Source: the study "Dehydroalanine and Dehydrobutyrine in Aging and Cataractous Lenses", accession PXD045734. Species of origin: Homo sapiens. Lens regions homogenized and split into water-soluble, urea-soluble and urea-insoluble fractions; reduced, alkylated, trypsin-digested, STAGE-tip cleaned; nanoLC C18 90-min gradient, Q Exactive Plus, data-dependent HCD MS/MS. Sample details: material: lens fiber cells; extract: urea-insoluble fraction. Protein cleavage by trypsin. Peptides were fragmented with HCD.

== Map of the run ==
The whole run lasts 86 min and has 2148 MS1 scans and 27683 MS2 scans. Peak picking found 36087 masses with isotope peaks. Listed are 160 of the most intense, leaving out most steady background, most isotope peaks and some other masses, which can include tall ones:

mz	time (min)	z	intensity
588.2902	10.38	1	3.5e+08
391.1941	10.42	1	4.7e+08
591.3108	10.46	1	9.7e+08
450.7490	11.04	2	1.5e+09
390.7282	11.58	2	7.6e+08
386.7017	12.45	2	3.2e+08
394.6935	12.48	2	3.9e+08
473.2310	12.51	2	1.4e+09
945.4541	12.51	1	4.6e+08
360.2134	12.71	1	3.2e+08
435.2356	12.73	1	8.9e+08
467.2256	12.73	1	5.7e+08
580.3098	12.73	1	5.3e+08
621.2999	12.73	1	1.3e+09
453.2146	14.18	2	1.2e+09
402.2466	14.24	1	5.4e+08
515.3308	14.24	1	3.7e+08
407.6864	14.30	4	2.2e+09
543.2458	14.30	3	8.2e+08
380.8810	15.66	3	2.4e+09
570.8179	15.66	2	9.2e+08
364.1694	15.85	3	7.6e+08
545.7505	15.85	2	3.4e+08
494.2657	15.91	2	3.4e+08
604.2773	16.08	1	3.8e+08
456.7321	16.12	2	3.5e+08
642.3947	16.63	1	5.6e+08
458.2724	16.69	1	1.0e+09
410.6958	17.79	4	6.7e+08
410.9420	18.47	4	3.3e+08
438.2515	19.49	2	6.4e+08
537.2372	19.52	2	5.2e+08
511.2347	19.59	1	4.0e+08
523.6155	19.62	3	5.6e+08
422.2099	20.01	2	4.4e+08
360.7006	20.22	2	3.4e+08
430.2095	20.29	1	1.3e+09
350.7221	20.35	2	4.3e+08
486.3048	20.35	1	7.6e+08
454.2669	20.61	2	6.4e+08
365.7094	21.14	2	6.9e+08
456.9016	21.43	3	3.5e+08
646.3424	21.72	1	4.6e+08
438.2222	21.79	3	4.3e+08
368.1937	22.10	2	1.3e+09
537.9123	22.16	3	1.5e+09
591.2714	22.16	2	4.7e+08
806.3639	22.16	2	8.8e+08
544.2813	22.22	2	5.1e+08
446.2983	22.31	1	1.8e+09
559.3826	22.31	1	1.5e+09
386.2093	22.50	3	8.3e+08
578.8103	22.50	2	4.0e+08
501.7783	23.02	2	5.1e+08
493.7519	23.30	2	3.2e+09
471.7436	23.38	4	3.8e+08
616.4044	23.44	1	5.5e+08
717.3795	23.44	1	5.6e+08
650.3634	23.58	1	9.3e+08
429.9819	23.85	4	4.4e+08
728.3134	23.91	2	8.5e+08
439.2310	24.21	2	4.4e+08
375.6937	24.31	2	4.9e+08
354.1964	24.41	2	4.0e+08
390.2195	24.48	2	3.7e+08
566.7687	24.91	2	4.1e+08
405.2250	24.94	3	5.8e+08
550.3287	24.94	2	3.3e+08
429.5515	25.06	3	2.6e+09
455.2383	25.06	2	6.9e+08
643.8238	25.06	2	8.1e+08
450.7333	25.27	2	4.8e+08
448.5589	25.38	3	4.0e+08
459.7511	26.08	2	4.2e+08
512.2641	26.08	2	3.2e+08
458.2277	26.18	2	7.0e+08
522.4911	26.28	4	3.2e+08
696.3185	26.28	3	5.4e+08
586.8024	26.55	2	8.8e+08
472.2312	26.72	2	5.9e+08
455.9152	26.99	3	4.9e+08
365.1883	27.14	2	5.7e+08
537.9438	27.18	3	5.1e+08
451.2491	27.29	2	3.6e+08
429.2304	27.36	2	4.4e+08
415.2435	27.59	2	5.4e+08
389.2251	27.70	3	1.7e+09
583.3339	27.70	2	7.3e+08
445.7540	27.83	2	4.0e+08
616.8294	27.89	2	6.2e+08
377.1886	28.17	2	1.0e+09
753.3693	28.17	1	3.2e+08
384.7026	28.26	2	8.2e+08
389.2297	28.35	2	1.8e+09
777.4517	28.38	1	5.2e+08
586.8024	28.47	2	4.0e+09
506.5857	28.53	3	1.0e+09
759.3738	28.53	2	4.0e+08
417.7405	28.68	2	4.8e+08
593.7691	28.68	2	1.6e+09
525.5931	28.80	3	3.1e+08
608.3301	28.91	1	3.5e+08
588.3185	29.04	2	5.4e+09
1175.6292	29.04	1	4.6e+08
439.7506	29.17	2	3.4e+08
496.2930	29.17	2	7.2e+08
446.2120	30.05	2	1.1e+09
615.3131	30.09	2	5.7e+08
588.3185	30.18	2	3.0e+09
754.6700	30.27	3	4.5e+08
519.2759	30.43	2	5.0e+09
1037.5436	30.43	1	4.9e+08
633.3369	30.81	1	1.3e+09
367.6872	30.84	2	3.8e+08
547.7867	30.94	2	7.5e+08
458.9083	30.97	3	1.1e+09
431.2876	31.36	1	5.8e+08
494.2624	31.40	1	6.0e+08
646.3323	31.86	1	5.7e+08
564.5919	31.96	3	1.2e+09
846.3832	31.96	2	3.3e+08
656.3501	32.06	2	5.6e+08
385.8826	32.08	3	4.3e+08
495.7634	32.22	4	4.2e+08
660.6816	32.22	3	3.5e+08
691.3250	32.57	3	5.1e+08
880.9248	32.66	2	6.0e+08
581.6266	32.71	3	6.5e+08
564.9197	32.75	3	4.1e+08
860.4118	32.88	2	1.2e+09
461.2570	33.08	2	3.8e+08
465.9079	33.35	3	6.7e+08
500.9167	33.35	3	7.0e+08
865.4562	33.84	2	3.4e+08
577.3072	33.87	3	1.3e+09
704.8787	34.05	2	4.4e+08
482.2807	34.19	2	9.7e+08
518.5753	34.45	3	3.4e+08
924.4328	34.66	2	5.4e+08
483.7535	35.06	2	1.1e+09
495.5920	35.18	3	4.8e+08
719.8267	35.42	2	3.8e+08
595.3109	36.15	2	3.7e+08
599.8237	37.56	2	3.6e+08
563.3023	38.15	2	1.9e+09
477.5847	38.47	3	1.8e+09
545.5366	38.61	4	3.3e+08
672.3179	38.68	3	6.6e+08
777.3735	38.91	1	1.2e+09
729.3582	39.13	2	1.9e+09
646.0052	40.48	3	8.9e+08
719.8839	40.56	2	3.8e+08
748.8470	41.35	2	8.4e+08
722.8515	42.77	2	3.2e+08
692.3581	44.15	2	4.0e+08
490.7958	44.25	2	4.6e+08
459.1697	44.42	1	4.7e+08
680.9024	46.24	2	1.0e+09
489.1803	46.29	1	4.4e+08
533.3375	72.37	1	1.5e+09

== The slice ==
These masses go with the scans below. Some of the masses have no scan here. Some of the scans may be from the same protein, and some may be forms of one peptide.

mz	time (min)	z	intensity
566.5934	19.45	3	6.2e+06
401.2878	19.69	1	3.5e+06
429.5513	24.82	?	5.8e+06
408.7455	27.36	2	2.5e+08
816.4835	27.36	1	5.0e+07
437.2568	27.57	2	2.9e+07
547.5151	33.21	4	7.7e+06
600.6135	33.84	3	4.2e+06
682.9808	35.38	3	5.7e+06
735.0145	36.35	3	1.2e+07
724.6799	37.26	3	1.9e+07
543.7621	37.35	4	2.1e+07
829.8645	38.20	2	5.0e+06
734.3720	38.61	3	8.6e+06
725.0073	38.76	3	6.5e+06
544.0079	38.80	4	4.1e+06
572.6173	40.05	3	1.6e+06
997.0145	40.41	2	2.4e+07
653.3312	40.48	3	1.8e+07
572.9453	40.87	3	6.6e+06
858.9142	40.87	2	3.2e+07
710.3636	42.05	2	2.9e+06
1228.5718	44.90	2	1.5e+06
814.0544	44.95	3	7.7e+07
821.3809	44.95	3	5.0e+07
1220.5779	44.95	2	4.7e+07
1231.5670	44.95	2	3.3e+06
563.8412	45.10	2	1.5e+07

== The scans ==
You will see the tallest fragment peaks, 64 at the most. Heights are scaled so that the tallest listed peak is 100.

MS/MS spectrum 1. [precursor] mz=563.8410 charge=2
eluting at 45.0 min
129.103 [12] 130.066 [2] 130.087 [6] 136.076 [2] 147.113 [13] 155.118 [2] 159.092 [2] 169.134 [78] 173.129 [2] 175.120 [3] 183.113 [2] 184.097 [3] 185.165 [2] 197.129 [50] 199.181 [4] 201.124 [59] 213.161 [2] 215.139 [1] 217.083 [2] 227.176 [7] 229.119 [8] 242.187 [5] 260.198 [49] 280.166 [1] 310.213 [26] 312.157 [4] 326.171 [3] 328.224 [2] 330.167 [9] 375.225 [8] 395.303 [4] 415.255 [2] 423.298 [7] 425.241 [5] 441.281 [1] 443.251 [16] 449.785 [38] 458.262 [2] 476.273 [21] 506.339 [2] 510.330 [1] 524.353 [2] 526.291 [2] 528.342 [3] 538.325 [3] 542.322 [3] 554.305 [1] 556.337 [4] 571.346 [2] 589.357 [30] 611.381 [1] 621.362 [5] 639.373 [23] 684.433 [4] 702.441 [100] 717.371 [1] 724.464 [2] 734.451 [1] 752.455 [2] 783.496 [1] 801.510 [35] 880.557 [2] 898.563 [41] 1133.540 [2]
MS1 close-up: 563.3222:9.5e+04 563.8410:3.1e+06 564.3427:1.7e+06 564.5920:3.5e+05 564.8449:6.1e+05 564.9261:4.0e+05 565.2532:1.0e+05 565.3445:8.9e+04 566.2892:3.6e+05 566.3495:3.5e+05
Interpretation: DLPVLLTDLK - high
Protein: Aldehyde dehydrogenase 1A1 (ALDH1A1, P00352)
Peak identities:
ion	m/z
y1-H2O	129.103
y1-NH3	130.087
y1	147.113
internal PV-CO	169.134
internal VL-CO	185.165
internal PV	197.129
internal LL-CO	199.181
a2	201.124
internal VL	213.161
internal LT	215.139
internal TD	217.083
internal LL	227.176
b2	229.119
y2-H2O	242.187
y2	260.198
internal LPV	310.213
internal LTD-H2O	312.157
b3	326.171
internal LLT	328.224
internal LTD	330.167
y3	375.225
internal LPVL	423.298
b4	425.241
internal LLTD	443.251
y8^2	449.785
y4-H2O	458.262
y4	476.273
a5	510.330
b5	538.325
y5-H2O	571.346
y5	589.357
internal PVLLTD	639.373
y6-H2O	684.433
y6	702.441
a7	724.464
b7-H2O	734.451
b7	752.455
y7-H2O	783.496
y7	801.510
y8-H2O	880.557
y8	898.563

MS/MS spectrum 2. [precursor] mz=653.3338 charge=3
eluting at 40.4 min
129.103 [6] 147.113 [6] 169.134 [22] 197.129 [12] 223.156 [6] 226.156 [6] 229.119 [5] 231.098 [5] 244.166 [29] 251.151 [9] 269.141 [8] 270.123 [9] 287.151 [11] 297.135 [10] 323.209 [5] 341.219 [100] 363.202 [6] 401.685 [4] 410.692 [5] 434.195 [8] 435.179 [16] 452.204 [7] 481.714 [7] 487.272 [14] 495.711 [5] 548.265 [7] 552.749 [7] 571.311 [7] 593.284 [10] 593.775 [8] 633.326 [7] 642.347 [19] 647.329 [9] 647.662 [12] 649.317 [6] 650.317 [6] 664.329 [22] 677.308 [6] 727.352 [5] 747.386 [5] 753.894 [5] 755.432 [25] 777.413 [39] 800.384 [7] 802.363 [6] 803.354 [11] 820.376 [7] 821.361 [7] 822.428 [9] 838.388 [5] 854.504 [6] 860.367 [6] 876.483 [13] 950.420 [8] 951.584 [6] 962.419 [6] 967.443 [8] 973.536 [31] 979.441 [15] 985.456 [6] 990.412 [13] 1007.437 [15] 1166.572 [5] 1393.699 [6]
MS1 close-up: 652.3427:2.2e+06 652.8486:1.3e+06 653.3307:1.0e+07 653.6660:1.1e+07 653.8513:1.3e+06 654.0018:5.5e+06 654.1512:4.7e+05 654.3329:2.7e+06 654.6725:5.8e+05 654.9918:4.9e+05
Interpretation: no peptide assigned

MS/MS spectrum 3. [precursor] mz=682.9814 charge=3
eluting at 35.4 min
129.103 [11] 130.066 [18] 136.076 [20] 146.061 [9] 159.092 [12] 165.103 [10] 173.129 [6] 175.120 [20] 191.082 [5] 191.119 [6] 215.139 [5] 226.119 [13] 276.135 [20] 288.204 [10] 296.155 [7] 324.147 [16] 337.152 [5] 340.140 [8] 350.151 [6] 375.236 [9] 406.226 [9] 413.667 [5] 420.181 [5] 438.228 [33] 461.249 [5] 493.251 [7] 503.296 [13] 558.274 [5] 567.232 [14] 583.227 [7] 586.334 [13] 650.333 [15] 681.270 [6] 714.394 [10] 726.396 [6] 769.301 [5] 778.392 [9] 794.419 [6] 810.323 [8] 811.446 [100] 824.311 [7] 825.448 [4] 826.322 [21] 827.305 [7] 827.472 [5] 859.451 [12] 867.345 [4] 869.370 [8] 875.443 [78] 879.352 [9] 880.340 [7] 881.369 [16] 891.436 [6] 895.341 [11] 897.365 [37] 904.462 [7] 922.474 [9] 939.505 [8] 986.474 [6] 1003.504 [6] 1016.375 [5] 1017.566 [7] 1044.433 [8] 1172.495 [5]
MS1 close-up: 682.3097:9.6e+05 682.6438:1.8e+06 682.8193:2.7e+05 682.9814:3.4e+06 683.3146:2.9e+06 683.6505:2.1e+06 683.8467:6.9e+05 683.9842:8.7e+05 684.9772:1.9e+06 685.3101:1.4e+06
Interpretation: HWNEW[+15.9949]GAFQPQM[+15.9949]QSLR - medium
Protein: Beta-crystallin B1 (CRYBB1, P53674), if the peptide is right
Peak identities:
ion	m/z
immonium W	159.092
y1	175.120
internal QP	226.119
internal FQ	276.135
y2	288.204
a2	296.155
b2	324.147
y3	375.236
y7-CH4SO^2	406.226
b6^2	413.667
b3-H2O	420.181
y7^2	438.228
y8-H2O^2	493.251
y4	503.296
b4	567.232
y5-CH4SO	586.334
y5	650.333
y6-CH4SO	714.394
b5	769.301
y6	778.392
y7-CH4SO	811.446
b6	826.322
a7	869.370
y7	875.443
b7-H2O	879.352
b7-NH3	880.340
b7	897.365
y8-CH4SO	939.505
y8-NH3	986.474
y8	1003.504
b8	1044.433
b9	1172.495

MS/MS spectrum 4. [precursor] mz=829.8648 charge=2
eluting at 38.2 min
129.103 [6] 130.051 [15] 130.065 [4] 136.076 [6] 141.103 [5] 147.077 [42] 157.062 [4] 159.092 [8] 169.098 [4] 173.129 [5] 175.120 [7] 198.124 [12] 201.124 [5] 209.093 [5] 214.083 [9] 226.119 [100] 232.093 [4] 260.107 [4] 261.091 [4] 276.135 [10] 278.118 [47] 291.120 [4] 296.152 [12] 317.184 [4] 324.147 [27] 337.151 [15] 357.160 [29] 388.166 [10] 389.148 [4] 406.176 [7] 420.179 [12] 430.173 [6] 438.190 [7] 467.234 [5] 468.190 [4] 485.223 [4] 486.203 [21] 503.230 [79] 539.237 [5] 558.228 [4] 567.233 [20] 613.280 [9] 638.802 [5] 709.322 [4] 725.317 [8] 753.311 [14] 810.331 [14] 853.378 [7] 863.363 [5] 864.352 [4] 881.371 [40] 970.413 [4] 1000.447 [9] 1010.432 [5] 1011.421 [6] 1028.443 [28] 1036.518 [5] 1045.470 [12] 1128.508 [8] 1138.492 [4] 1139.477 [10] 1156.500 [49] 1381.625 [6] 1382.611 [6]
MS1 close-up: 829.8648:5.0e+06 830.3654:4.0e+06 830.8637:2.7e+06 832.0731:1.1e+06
Interpretation: HWNEWGAFQPQMQ - high
Protein: Beta-crystallin B1 (CRYBB1, P53674)
Peak identities:
ion	m/z
y1-NH3	130.051
y1	147.077
immonium W	159.092
internal QP-CO	198.124
internal QP	226.119
y2-H2O	260.107
y2-NH3	261.091
internal FQ	276.135
y2	278.118
a2	296.152
b2	324.147
internal PQM	357.160
y3-H2O	388.166
y3-NH3	389.148
y3	406.176
b3-H2O	420.179
internal WNE	430.173
b3	438.190
y4-H2O	485.223
y4-NH3	486.203
y4	503.230
a4	539.237
b4	567.233
a5	725.317
b5	753.311
b6	810.331
a7	853.378
b7-H2O	863.363
b7-NH3	864.352
b7	881.371
a8	1000.447
b8-H2O	1010.432
b8-NH3	1011.421
b8	1028.443
a9	1128.508
b9-H2O	1138.492
b9-NH3	1139.477
b9	1156.500

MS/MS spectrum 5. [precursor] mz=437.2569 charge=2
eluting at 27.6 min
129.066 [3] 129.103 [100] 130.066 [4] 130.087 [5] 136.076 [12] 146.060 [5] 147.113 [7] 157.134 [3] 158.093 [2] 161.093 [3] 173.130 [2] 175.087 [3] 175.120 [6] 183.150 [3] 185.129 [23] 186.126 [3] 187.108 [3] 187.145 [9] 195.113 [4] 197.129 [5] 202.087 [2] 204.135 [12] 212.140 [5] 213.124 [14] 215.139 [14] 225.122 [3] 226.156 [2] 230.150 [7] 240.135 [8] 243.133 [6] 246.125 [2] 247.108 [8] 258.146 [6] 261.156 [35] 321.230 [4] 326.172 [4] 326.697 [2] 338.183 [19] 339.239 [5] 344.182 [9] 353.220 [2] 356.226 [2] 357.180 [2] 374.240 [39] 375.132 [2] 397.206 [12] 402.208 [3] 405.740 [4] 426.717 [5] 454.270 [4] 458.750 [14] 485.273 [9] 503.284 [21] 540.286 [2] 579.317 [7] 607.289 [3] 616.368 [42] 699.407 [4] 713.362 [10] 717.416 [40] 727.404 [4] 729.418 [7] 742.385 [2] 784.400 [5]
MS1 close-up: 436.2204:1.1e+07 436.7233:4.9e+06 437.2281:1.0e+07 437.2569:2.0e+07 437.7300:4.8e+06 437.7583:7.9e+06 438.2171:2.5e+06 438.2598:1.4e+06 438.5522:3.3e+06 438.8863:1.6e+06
Interpretation: [+57.0215]-VTLELGGK - fairly high
Protein: Aldehyde dehydrogenase 1A1 (ALDH1A1, P00352) (or a close relative)
Peak identities:
ion	m/z
a1	129.103
y1-NH3	130.087
y1	147.113
y2-H2O	186.126
y2-NH3	187.108
internal TL-CO	187.145
internal TL-H2O	197.129
y2	204.135
internal TL	215.139
internal LE-H2O	225.122
a2	230.150
b2-H2O	240.135
internal LE	243.133
b2	258.146
y3	261.156
internal TLE-H2O	326.172
internal TLE	344.182
b3-H2O	353.220
internal ELGG	357.180
y4	374.240
y5-H2O	485.273
y5	503.284
y6	616.368
y7-H2O	699.407
y7	717.416
b7	727.404

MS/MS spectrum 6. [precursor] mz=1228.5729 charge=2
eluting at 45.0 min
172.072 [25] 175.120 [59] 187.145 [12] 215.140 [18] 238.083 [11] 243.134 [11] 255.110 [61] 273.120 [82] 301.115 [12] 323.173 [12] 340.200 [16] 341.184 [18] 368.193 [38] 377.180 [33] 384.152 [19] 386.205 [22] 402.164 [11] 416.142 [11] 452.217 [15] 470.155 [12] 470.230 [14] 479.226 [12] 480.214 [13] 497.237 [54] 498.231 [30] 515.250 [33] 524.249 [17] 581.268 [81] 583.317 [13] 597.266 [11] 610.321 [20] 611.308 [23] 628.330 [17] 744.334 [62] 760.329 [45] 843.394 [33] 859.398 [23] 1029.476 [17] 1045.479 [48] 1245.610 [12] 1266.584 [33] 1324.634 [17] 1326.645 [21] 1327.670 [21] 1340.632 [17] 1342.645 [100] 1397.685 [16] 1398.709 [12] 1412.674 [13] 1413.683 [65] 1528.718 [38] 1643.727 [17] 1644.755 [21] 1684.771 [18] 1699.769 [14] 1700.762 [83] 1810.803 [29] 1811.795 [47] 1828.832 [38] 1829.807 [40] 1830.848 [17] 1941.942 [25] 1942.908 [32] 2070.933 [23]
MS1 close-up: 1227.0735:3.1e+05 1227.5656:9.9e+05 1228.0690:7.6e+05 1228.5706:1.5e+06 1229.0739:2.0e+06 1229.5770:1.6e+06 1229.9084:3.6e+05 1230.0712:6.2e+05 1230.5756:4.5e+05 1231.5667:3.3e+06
Interpretation: GNTIEIQGDDAPSLW[+15.9949]VYGFSDR - medium
Protein: Beta-crystallin B1 (CRYBB1, P53674), if the peptide is right
Peak identities:
ion	m/z
b2	172.072
y1	175.120
internal TI-CO	187.145
internal TI	215.140
internal IE	243.134
b3-H2O	255.110
b3	273.120
internal QGD	301.115
b4-H2O	368.193
y3	377.180
b4	386.205
internal QGDD	416.142
b5-H2O	497.237
b5	515.250
y4	524.249
y5	581.268
b6-H2O	610.321
b6-NH3	611.308
b6	628.330
y6	744.334
y7	843.394
y8	1045.479
y10	1245.610
y11-H2O	1324.634
y11	1342.645
y12	1413.683
y13	1528.718
y14	1643.727
y15	1700.762
y16-H2O	1810.803
y16-NH3	1811.795
y16	1828.832
y18	2070.933

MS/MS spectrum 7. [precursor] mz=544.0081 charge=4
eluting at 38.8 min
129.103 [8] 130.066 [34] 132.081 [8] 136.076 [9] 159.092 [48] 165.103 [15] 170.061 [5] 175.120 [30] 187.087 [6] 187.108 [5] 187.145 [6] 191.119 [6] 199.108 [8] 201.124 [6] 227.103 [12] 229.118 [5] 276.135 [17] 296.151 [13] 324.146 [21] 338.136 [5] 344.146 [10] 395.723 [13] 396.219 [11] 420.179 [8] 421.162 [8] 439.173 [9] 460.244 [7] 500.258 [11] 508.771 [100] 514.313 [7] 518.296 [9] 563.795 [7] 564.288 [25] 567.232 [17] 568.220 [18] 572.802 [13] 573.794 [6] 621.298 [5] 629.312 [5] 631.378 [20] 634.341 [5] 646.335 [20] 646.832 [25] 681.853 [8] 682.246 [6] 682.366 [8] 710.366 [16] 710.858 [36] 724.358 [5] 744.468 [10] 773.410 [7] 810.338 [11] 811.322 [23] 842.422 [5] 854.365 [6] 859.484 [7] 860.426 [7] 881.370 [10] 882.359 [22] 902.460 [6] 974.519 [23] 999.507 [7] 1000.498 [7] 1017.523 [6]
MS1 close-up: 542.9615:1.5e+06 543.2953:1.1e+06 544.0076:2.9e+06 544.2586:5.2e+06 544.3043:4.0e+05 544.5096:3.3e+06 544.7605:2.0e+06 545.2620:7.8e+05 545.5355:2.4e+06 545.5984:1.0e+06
Interpretation: HWN[+0.9840]EWGAFQPQ[+0.9840]MQSLRR - fairly high or HWN[+0.9840]EWGAFQPQMQ[+0.9840]SLRR - very low
Protein: Beta-crystallin B1 (CRYBB1, P53674)
Peak identities under the best match:
ion	m/z
immonium W	159.092
y1	175.120
internal PQ[+0.9840]-CO	199.108
internal SL	201.124
internal PQ[+0.9840]	227.103
internal FQ	276.135
a2	296.151
b2	324.146
y6^2	395.723
b3-H2O	421.162
b3	439.173
y7^2	460.244
y8-NH3^2	500.258
y8^2	508.771
y4-NH3	514.313
y9-H2O^2	563.795
y9-NH3^2	564.288
b4	568.220
y9^2	572.802
y10^2	646.335
y10^2+i	646.832
y11^2	681.853
y12^2	710.366
y6-NH3	773.410
b6	811.322
a7	854.365
b7	882.359
y7-NH3	902.460
y8-NH3	999.507

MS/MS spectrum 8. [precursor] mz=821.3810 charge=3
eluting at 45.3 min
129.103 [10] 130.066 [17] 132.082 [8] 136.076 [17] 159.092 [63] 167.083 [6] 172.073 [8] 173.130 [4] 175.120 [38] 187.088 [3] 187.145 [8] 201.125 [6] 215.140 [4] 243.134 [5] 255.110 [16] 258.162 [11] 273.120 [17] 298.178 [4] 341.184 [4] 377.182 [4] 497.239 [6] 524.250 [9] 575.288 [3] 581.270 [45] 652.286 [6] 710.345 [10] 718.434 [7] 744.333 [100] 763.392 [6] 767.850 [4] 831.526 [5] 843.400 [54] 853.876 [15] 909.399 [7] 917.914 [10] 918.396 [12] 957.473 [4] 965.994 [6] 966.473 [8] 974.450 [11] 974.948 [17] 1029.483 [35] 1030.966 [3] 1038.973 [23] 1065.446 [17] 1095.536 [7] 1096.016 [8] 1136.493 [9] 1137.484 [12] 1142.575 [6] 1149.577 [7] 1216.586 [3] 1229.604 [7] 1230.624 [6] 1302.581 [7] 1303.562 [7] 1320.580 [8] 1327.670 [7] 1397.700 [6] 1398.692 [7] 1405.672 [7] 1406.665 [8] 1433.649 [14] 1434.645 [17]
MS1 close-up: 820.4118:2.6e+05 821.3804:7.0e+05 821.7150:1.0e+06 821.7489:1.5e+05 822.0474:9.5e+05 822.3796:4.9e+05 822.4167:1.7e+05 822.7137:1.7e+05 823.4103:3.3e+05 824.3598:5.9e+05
Interpretation: GNTIEIQGDDAPSLWVYGFSDR with a sodium ion in place of a proton (+21.982 Da); the site is not settled - fairly high
Protein: Beta-crystallin B1 (CRYBB1, P53674)
Peak identities:
ion	m/z
immonium Y	136.076
immonium W	159.092
b2	172.073
internal SL-CO	173.130
y1	175.120
internal TI-CO	187.145
internal SL	201.125
internal TI	215.140
internal IE	243.134
b3-H2O	255.110
b3	273.120
internal PSL	298.178
y3	377.182
b5-H2O	497.239
y4	524.250
y5	581.270
y6	744.333
y13^2	767.850
y7	843.400
y15^2	853.876
y16-NH3^2	909.399
y16^2	917.914
y17^2	974.450
y17^2+i	974.948
y8	1029.483
y18^2	1038.973
b10	1065.446
b11	1136.493
y9	1142.575
y10	1229.604
b13-H2O	1302.581
b13-NH3	1303.562
b13	1320.580
y12	1397.700
y12+i	1398.692
a14	1405.672
a14+i	1406.665
b14	1433.649
b14+i	1434.645

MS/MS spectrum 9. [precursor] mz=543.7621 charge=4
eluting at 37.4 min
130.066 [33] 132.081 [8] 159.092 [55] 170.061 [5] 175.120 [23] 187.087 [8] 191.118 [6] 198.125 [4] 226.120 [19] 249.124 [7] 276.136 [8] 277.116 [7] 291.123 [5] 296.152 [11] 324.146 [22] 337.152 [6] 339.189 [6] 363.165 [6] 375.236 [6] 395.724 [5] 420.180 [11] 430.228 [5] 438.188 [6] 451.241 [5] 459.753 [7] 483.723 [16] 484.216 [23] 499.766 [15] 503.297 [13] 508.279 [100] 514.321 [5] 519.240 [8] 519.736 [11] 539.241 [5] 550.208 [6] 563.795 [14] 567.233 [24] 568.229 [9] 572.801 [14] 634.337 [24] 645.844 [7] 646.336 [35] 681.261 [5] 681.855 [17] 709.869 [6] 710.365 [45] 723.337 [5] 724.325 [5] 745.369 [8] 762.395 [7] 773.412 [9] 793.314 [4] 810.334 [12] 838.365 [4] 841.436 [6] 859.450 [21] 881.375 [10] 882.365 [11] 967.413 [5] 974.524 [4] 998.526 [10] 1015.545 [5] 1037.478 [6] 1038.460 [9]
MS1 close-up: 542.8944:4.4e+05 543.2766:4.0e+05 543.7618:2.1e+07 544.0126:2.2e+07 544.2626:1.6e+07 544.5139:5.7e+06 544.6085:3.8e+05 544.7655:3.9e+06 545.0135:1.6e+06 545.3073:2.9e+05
Against scan 7, the neutral mass is about 0.98 Da lighter. The peaks in common include that scan's b2, y1, y6^2, y9^2, y10^2, y11^2 and y12^2. Shifted by that mass, divided by the ion's charge: scan 7's b3 to 438.188, b4 to 567.233, b6 to 810.334, b7 to 881.375, y7^2 to 459.753.
Interpretation: HWNEWGAFQ[+0.9840]PQMQSLRR - high
Protein: Beta-crystallin B1 (CRYBB1, P53674)
Peak identities:
ion	m/z
immonium W	159.092
y1	175.120
internal PQ-CO	198.125
internal PQ	226.120
internal GAF	276.136
a2	296.152
b2	324.146
y8^3	339.189
y6^2	395.724
b3-H2O	420.180
b3	438.188
y7-NH3^2	451.241
y7^2	459.753
y8-NH3^2	499.766
y8^2	508.279
a4	539.241
b4-NH3	550.208
y9-H2O^2	563.795
b4	567.233
y9^2	572.801
y10^2	646.336
y11^2	681.855
y12^2	710.365
y6-NH3	773.412
b6-NH3	793.314
b6	810.334
b7	881.375
y8-NH3	998.526
y8	1015.545

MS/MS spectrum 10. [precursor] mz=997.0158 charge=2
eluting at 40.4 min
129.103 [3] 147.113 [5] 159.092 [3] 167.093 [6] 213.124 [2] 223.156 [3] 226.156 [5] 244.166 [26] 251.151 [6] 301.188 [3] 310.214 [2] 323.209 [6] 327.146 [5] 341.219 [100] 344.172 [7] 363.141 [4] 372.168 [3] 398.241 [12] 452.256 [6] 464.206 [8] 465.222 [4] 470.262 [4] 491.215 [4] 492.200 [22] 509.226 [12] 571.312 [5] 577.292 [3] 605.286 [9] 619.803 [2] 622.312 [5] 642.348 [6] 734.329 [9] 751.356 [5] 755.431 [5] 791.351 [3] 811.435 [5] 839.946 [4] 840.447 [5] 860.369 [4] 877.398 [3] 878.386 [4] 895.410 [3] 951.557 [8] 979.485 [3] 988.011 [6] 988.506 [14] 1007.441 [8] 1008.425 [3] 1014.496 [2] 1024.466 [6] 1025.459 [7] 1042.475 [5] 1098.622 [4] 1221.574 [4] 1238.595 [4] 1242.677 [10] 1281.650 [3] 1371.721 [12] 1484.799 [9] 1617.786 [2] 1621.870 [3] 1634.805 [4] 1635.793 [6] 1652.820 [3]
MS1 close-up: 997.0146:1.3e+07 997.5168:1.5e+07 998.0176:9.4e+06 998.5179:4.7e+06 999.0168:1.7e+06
Interpretation: not identified

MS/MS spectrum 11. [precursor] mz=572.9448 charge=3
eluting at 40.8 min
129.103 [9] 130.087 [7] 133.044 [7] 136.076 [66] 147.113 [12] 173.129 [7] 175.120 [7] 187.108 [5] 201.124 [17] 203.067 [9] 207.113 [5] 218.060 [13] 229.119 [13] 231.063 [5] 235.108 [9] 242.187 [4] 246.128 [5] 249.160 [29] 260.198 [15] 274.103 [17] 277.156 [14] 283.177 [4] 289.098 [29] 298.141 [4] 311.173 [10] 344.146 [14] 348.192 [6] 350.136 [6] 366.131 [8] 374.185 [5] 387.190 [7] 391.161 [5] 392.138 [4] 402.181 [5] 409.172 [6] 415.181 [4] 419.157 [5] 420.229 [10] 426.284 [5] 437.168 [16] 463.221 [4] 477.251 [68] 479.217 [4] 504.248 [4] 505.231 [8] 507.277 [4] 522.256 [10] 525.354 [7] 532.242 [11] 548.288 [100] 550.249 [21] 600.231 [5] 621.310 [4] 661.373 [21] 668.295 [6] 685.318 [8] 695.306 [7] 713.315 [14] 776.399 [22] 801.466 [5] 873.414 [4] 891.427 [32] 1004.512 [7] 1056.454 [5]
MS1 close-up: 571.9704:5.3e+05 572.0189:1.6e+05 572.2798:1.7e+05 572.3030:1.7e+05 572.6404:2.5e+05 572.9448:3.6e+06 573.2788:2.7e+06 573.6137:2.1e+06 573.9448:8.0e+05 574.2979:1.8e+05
Interpretation: LYSN[+0.9840]AYLN[+0.9840]DLAGC[+57.0215]IK - high
Protein: Aldehyde dehydrogenase 1A1 (ALDH1A1, P00352)
Peak identities:
ion	m/z
y1-H2O	129.103
y1-NH3	130.087
immonium C(cam)	133.044
immonium Y	136.076
y1	147.113
internal LN[+0.9840]-CO	201.124
internal SN[+0.9840]	203.067
internal AY-CO	207.113
internal GC[+57.0215]	218.060
internal LN[+0.9840]	229.119
internal N[+0.9840]D	231.063
internal AY	235.108
y2-H2O	242.187
a2	249.160
y2	260.198
internal SN[+0.9840]A	274.103
b2	277.156
internal AGC[+57.0215]	289.098
internal LN[+0.9840]D	344.146
internal AYL	348.192
internal N[+0.9840]AY	350.136
internal YSN[+0.9840]	366.131
internal LAGC[+57.0215]	402.181
internal N[+0.9840]DLA	415.181
y3	420.229
internal YSN[+0.9840]A	437.168
internal N[+0.9840]AYL	463.221
y4	477.251
b4	479.217
a5	522.256
b5-H2O	532.242
y5	548.288
b5	550.249
y6	661.373
a6	685.318
b6-H2O	695.306
b6	713.315
y7	776.399
y8-H2O	873.414
y8	891.427
y9	1004.512
b9	1056.454

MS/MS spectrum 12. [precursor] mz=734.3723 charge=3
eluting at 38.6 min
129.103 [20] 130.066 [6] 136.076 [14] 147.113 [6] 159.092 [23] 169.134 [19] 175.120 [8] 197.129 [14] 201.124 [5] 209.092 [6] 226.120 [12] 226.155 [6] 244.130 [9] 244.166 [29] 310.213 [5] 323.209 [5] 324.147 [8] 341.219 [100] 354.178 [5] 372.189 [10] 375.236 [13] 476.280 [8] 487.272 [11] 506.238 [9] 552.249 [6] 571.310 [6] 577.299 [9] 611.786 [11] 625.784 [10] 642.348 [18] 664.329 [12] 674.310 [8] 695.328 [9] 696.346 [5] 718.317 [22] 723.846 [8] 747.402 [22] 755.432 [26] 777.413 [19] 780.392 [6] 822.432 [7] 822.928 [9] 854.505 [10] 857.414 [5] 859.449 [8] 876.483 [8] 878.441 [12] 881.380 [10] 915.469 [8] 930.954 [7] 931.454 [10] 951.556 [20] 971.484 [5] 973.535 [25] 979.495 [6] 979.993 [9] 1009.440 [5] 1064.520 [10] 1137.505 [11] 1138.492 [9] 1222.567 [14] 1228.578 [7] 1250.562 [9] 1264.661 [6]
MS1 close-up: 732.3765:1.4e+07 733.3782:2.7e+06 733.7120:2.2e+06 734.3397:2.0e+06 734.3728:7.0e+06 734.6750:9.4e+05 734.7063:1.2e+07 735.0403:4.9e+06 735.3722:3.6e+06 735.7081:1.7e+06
Interpretation: DKQWHLEGSFPVLATEPPK plus a sodium ion in place of a proton (+21.982 Da), site not determined - fairly high
Protein: Beta-crystallin B1 (CRYBB1, P53674)
Peak identities:
ion	m/z
y1-H2O	129.103
y1	147.113
immonium W	159.092
internal PV-CO	169.134
internal PV	197.129
b2-H2O	226.120
y2-H2O	226.155
b2	244.130
y2	244.166
internal PVL	310.213
y3-H2O	323.209
internal WH	324.147
y3	341.219
b3-H2O	354.178
b3	372.189
y9^2	476.280
b9^2	552.249
y5	571.310
b10^2	625.784
y6	642.348
b11^2	674.310
b5	695.328
b12^2	723.846
y7	755.432
b13^2	780.392
y15^2	822.432
y15^2+i	822.928
y8	854.505
y16^2	915.469
b16^2	930.954
b16^2+i	931.454
y9	951.556
y17^2	979.495
y17^2+i	979.993
a10	1222.567
b10	1250.562

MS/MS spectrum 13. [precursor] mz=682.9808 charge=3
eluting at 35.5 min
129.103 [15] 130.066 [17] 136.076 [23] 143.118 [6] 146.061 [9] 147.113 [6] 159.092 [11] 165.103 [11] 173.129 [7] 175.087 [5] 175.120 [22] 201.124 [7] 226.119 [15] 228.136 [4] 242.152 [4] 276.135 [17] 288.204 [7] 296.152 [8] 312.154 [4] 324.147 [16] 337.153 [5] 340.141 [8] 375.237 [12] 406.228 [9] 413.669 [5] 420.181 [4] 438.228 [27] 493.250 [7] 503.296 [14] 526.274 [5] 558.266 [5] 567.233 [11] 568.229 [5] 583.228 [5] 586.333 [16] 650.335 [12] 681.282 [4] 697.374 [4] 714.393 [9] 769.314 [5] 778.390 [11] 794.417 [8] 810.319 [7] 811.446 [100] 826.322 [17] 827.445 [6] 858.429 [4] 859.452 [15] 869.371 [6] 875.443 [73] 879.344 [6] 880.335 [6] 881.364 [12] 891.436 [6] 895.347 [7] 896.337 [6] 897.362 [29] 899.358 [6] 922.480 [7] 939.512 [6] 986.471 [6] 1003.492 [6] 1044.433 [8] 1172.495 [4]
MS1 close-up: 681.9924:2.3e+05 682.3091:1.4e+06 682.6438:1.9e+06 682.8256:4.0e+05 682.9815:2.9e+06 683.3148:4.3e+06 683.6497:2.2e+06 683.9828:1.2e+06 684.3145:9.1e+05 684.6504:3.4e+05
Relative to scan 9, the neutral mass is about 125.10 Da lighter. Recurring here: that scan's b2, b4 and y1.
Interpretation: HWNEW[+15.9949]GAFQPQM[+15.9949]QSLR - low or HW[+15.9949]NEWGAFQPQM[+15.9949]QSLR - very low
Protein: Beta-crystallin B1 (CRYBB1, P53674), if the peptide is right
Peak identities under the best match:
ion	m/z
immonium W	159.092
internal SL-CO	173.129
y1	175.120
internal SL	201.124
internal QP	226.119
internal FQ	276.135
y2	288.204
a2	296.152
b2	324.147
y3	375.237
y7-CH4SO^2	406.228
b6^2	413.669
b3-H2O	420.181
y7^2	438.228
y8-H2O^2	493.250
y4	503.296
b4	567.233
y5-CH4SO	586.333
y5	650.335
y6-CH4SO	714.393
b5	769.314
y6	778.390
y7-CH4SO	811.446
b6	826.322
a7	869.371
y7	875.443
b7-NH3	880.335
b7	897.362
y8-NH3	986.471
b8	1044.433
b9	1172.495

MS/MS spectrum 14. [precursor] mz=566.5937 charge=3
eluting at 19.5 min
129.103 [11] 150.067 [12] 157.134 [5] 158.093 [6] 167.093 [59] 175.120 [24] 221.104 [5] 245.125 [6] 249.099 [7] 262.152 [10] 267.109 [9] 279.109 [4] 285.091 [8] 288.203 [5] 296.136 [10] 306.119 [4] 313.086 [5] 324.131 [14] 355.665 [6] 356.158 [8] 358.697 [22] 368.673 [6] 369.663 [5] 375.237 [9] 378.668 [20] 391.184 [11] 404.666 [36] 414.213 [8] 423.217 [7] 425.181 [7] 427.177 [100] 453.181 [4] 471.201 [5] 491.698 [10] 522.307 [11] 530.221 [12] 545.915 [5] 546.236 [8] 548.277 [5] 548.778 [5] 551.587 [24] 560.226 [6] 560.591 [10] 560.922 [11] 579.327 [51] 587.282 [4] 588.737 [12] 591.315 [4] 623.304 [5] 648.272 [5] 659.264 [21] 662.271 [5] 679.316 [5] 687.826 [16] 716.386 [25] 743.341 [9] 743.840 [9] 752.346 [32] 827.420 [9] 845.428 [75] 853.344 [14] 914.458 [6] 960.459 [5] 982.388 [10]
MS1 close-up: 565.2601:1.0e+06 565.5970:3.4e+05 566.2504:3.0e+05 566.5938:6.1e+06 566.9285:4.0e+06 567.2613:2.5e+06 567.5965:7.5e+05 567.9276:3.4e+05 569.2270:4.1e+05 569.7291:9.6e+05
Interpretation: no reliable match

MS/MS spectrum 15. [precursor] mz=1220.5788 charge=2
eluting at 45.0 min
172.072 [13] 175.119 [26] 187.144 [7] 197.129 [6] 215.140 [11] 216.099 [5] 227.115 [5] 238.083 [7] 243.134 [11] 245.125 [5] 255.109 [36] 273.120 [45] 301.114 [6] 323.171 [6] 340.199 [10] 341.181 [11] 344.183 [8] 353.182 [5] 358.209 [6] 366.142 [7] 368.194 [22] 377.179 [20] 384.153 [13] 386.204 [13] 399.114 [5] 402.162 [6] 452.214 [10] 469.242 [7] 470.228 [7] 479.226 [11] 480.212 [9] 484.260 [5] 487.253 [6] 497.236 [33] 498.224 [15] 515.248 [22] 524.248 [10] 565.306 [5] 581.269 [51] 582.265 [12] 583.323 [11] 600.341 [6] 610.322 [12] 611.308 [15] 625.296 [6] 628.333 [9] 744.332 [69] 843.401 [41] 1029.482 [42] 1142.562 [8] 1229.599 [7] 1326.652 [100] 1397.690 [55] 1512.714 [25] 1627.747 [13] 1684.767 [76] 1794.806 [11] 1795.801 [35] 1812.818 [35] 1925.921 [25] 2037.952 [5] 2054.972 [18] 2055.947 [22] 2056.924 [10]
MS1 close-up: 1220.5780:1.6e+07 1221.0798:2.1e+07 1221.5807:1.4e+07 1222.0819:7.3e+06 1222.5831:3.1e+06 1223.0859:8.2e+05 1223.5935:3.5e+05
Compared with scan 8, the neutral mass is about 21.98 Da lighter. Recurring here: that scan's y4, y5, y6, y7, y8, y9, y10 and y12.
Interpretation: GNTIEIQGDDAPSLWVYGFSDR - high
Protein: Beta-crystallin B1 (CRYBB1, P53674)
Peak identities:
ion	m/z
b2	172.072
y1	175.119
internal TI-CO	187.144
internal TI-H2O	197.129
internal TI	215.140
internal NT	216.099
internal IE	243.134
a3	245.125
b3-H2O	255.109
b3	273.120
internal QGD	301.114
internal TIE	344.183
a4	358.209
b4-H2O	368.194
y3	377.179
b4	386.204
internal PSLW	484.260
a5	487.253
b5-H2O	497.236
b5-NH3	498.224
b5	515.248
y4	524.248
y5	581.269
internal PSLWV	583.323
a6	600.341
b6-H2O	610.322
b6-NH3	611.308
b6	628.333
y6	744.332
y7	843.401
y8	1029.482
y9	1142.562
y10	1229.599
y11	1326.652
y12	1397.690
y13	1512.714
y14	1627.747
y15	1684.767
y16-H2O	1794.806
y16-NH3	1795.801
y16	1812.818
y17	1925.921

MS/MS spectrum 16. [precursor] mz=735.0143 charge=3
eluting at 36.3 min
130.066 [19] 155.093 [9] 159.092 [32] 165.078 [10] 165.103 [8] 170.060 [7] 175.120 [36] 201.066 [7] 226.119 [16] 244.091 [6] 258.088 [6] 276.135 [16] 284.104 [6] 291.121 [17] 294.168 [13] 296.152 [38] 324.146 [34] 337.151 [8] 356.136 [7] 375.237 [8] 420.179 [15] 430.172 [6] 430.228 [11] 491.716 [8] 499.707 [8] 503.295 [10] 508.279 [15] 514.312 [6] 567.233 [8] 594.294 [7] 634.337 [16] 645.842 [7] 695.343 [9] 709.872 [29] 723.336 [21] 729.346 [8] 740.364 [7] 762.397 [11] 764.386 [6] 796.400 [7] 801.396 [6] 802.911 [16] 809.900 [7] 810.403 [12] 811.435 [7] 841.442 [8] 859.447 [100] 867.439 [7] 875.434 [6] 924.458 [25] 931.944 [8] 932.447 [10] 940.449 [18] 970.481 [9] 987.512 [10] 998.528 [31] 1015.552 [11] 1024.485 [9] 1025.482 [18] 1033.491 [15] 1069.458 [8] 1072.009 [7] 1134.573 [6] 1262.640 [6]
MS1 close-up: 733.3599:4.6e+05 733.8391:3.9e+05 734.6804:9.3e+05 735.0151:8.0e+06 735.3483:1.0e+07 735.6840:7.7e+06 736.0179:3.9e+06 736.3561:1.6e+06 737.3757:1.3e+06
Interpretation: HWNEW[+31.9898]GAFQPQMQSLRR - very low or HW[+31.9898]NEWGAFQPQMQSLRR - very low
Protein: Beta-crystallin B1 (CRYBB1, P53674), if the peptide is right
Peak identities under the best match:
ion	m/z
immonium W	159.092
y1	175.120
internal GAF	276.135
a2	296.152
b2	324.146
b3-H2O	420.179
internal WNE	430.172
y8^2	508.279
y4-NH3	514.312
b4	567.233
y10^2	645.842
y12^2	709.872
p-NH3^3	729.346
y13-H2O^2	809.900
y13-H2O^2+i	810.403
y15-NH3^2	931.944
y15-NH3^2+i	932.447
y15^2	940.449
y8-NH3	998.528
y8	1015.552
y16-H2O^2	1024.485
y16^2	1033.491

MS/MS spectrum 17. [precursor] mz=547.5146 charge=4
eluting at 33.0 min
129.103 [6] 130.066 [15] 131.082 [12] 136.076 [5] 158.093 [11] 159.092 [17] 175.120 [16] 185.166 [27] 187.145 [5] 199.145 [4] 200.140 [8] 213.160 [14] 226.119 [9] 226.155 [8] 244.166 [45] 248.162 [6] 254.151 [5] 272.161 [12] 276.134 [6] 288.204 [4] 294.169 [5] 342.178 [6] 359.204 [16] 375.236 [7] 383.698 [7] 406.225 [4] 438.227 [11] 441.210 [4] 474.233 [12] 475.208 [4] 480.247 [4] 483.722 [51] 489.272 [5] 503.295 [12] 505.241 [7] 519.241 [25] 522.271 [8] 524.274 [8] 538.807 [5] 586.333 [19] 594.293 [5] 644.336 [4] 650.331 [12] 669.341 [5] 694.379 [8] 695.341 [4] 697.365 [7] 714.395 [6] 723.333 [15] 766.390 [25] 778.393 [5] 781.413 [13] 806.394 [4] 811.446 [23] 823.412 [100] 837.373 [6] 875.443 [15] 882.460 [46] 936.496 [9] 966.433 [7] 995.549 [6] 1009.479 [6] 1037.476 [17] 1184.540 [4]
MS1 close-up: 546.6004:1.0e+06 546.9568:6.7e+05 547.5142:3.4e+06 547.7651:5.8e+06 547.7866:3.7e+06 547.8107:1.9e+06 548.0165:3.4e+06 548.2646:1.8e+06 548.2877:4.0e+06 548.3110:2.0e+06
Interpretation: RHWNEWGAFQPQM[+15.9949]QSLR - high
Protein: Beta-crystallin B1 (CRYBB1, P53674)
Peak identities:
ion	m/z
y1-NH3	158.093
immonium W	159.092
y1	175.120
internal GAF	276.134
y2	288.204
b2	294.169
y3	375.236
y7-CH4SO^2	406.225
y7^2	438.227
b7-NH3^2	475.208
b3	480.247
b7^2	483.722
y4	503.295
b8^2	519.241
y5-CH4SO	586.333
b4	594.293
y5	650.331
a5	695.341
y6-CH4SO	714.395
b5	723.333
y6	778.393
y7-CH4SO	811.446
y7	875.443
b7	966.433
a8	1009.479
b8	1037.476
b9	1184.540

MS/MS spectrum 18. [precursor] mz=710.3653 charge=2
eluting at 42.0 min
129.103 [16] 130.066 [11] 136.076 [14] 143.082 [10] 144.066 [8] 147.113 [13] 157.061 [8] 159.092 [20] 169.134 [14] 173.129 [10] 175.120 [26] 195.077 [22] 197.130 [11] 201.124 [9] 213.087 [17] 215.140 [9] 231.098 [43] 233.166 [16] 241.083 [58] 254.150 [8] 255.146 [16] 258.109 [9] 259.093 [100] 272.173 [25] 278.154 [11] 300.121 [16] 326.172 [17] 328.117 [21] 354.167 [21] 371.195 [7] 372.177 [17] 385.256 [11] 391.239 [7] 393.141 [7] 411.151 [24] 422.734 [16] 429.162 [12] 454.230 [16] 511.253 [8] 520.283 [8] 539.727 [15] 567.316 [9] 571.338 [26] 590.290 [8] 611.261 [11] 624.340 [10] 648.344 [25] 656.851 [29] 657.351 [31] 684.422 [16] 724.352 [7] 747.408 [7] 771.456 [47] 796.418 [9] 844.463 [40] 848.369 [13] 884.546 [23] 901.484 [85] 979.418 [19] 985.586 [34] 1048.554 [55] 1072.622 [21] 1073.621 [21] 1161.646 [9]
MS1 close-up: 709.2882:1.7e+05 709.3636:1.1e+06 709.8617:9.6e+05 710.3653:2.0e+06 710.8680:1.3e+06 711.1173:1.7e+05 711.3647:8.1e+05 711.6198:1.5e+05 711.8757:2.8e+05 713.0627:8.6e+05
Interpretation: EEIFGPVQQ[+0.9840]IMK - fairly high or EEIFGPVQ[+0.9840]QIMK - very low
Protein: Aldehyde dehydrogenase 1A1 (ALDH1A1, P00352)
Peak identities under the best match:
ion	m/z
y1-H2O	129.103
y1	147.113
internal PV-CO	169.134
internal PV	197.130
a2	231.098
b2-H2O	241.083
internal GPV	254.150
internal QQ[+0.9840]	258.109
b2	259.093
y2	278.154
b3-H2O	354.167
internal QQ[+0.9840]I	371.195
b3	372.177
y3	391.239
y7^2	422.734
internal PVQQ[+0.9840]	454.230
y4	520.283
internal PVQQ[+0.9840]I	567.316
y5	648.344
y6	747.408
y7	844.463
y8	901.484
y9	1048.554
y10	1161.646

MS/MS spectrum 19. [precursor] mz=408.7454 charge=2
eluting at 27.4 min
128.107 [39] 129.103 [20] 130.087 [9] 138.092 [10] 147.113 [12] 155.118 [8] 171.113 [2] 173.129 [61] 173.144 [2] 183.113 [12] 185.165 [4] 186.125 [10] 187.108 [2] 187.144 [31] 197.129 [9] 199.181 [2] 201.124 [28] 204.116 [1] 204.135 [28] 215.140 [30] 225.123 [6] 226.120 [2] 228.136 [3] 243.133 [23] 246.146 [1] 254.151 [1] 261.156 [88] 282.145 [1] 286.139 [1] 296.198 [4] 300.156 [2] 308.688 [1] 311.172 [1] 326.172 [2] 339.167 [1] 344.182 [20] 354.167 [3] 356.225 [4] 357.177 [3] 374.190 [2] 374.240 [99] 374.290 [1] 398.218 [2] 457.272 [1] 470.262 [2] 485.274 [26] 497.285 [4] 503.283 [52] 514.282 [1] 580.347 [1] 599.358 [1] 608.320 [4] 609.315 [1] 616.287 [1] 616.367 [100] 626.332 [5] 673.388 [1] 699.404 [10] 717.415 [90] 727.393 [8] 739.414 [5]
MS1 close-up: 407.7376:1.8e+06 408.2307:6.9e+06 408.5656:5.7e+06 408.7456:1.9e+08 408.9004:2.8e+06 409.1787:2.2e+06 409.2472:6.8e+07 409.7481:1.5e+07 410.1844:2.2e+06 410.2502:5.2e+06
Compared with scan 5, this peptide measures about 57.02 Da lighter. Shared peaks include scan 5's y1, y2, y3, y4, y5, y6 and y7. Shifted by that mass: that scan's b2 to 201.124.
Interpretation: VTLELGGK - high
Protein: Aldehyde dehydrogenase 1A1 (ALDH1A1, P00352) (or a close relative)
Peak identities:
ion	m/z
y1-H2O	129.103
y1-NH3	130.087
y1	147.113
internal LG	171.113
a2	173.129
b2-H2O	183.113
y2-H2O	186.125
y2-NH3	187.108
internal TL-CO	187.144
internal TL-H2O	197.129
b2	201.124
y2	204.135
internal TL	215.140
internal LE-H2O	225.123
internal LGG	228.136
internal LE	243.133
y3	261.156
internal ELG-H2O	282.145
b3-H2O	296.198
internal ELG	300.156
y6^2	308.688
internal TLE-H2O	326.172
internal TLE	344.182
internal ELGG	357.177
y4	374.240
y5-H2O	485.274
y5	503.283
y6	616.367
y7-H2O	699.404
y7	717.415

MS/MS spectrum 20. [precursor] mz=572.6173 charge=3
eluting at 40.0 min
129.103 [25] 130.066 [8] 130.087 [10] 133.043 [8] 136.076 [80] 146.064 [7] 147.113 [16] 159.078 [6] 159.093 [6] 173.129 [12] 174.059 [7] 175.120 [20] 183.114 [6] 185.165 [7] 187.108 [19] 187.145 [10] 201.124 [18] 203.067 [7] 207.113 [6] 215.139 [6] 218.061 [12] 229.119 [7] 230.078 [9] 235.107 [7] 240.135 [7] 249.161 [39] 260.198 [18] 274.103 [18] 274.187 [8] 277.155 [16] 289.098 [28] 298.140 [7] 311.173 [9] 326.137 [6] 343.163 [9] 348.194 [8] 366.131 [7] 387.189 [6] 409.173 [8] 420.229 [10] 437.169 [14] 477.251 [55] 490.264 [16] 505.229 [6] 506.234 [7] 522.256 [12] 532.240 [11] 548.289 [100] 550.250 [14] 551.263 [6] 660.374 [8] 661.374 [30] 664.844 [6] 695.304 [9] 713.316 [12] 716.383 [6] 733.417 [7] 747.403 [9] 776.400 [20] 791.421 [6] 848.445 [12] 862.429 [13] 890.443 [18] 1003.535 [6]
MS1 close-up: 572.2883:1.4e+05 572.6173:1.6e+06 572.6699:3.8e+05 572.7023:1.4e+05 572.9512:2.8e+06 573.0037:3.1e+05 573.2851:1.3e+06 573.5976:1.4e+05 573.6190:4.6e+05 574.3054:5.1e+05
Relative to scan 11, the neutral mass is about 0.98 Da lighter. The peaks in common include scan 11's b6, y1, y2, y3, y4, y5, y6 and y7. Shifted by that mass: scan 11's y8 to 890.443, y9 to 1003.535.
Interpretation: LYSN[+0.9840]AYLNDLAGC[+57.0215]IK - fairly high
Protein: Aldehyde dehydrogenase 1A1 (ALDH1A1, P00352)
Peak identities:
ion	m/z
y1-H2O	129.103
y1-NH3	130.087
immonium C(cam)	133.043
immonium Y	136.076
y1	147.113
internal DL-CO	201.124
internal SN[+0.9840]	203.067
internal AY-CO	207.113
internal GC[+57.0215]	218.061
internal DL	229.119
internal ND	230.078
internal AY	235.107
a2	249.161
y2	260.198
internal SN[+0.9840]A	274.103
b2	277.155
internal AGC[+57.0215]	289.098
internal LND	343.163
internal AYL	348.194
internal YSN[+0.9840]	366.131
y3	420.229
internal YSN[+0.9840]A	437.169
y4	477.251
a5	522.256
b5-H2O	532.240
y5	548.289
b5	550.250
y6	661.374
b6-H2O	695.304
b6	713.316
y7	776.400
y8	890.443
y9	1003.535

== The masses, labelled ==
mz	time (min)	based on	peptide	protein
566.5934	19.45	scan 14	unknown	-
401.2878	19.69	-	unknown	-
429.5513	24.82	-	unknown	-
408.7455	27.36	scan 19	VTLELGGK	ALDH1A1 (or a close relative)
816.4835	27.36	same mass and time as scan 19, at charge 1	VTLELGGK	ALDH1A1 (or a close relative)
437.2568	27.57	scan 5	[+57.0215]-VTLELGGK	ALDH1A1 (or a close relative)
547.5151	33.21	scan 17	RHWNEWGAFQPQM[+15.9949]QSLR	CRYBB1
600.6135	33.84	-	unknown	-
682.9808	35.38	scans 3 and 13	HWNEW[+15.9949]GAFQPQM[+15.9949]QSLR (uncertain)	CRYBB1, if the peptide is right
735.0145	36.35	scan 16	HWNEW[+31.9898]GAFQPQMQSLRR (only a guess)	CRYBB1, if the peptide is right
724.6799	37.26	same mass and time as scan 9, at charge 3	HWNEWGAFQ[+0.9840]PQMQSLRR	CRYBB1
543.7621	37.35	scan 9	HWNEWGAFQ[+0.9840]PQMQSLRR	CRYBB1
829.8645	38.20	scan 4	HWNEWGAFQPQMQ	CRYBB1
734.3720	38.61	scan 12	DKQWHLEGSFPVLATEPPK + a sodium ion in place of a proton (+21.982 Da) (site open)	CRYBB1
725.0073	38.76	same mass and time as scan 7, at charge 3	HWN[+0.9840]EWGAFQPQ[+0.9840]MQSLRR (site uncertain)	CRYBB1
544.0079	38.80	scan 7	HWN[+0.9840]EWGAFQPQ[+0.9840]MQSLRR (site uncertain)	CRYBB1
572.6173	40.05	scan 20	LYSN[+0.9840]AYLNDLAGC[+57.0215]IK	ALDH1A1
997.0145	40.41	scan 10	unknown	-
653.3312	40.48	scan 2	unknown	-
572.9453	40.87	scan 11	LYSN[+0.9840]AYLN[+0.9840]DLAGC[+57.0215]IK	ALDH1A1
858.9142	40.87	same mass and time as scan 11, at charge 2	LYSN[+0.9840]AYLN[+0.9840]DLAGC[+57.0215]IK	ALDH1A1
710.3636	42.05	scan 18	EEIFGPVQQ[+0.9840]IMK (site uncertain)	ALDH1A1
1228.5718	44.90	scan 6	GNTIEIQGDDAPSLW[+15.9949]VYGFSDR (uncertain)	CRYBB1, if the peptide is right
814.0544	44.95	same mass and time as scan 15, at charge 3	GNTIEIQGDDAPSLWVYGFSDR	CRYBB1
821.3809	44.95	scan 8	GNTIEIQGDDAPSLWVYGFSDR and a sodium ion in place of a proton (+21.982 Da), position not fixed by the fragments	CRYBB1
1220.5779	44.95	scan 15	GNTIEIQGDDAPSLWVYGFSDR	CRYBB1
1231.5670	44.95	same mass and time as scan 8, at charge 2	GNTIEIQGDDAPSLWVYGFSDR + a sodium ion in place of a proton (+21.982 Da) (site open)	CRYBB1
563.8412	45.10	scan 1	DLPVLLTDLK	ALDH1A1

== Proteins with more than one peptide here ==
- Scans 1, 5, 11, 18, 19 and 20: 4 peptides of Aldehyde dehydrogenase 1A1 (ALDH1A1, P00352). These scans cover residues 8-17, 114-128, 266-273 and 399-410 of its 501 residues. 1 of the peptides could also come from a close relative.
- Scans 4, 7, 8, 9, 12, 15 and 17: 5 peptides of Beta-crystallin B1 (CRYBB1, P53674). These scans cover residues 161-182, 214-231 and 234-252 of its 252 residues. Scans 3, 6, 13 and 16 may belong here too.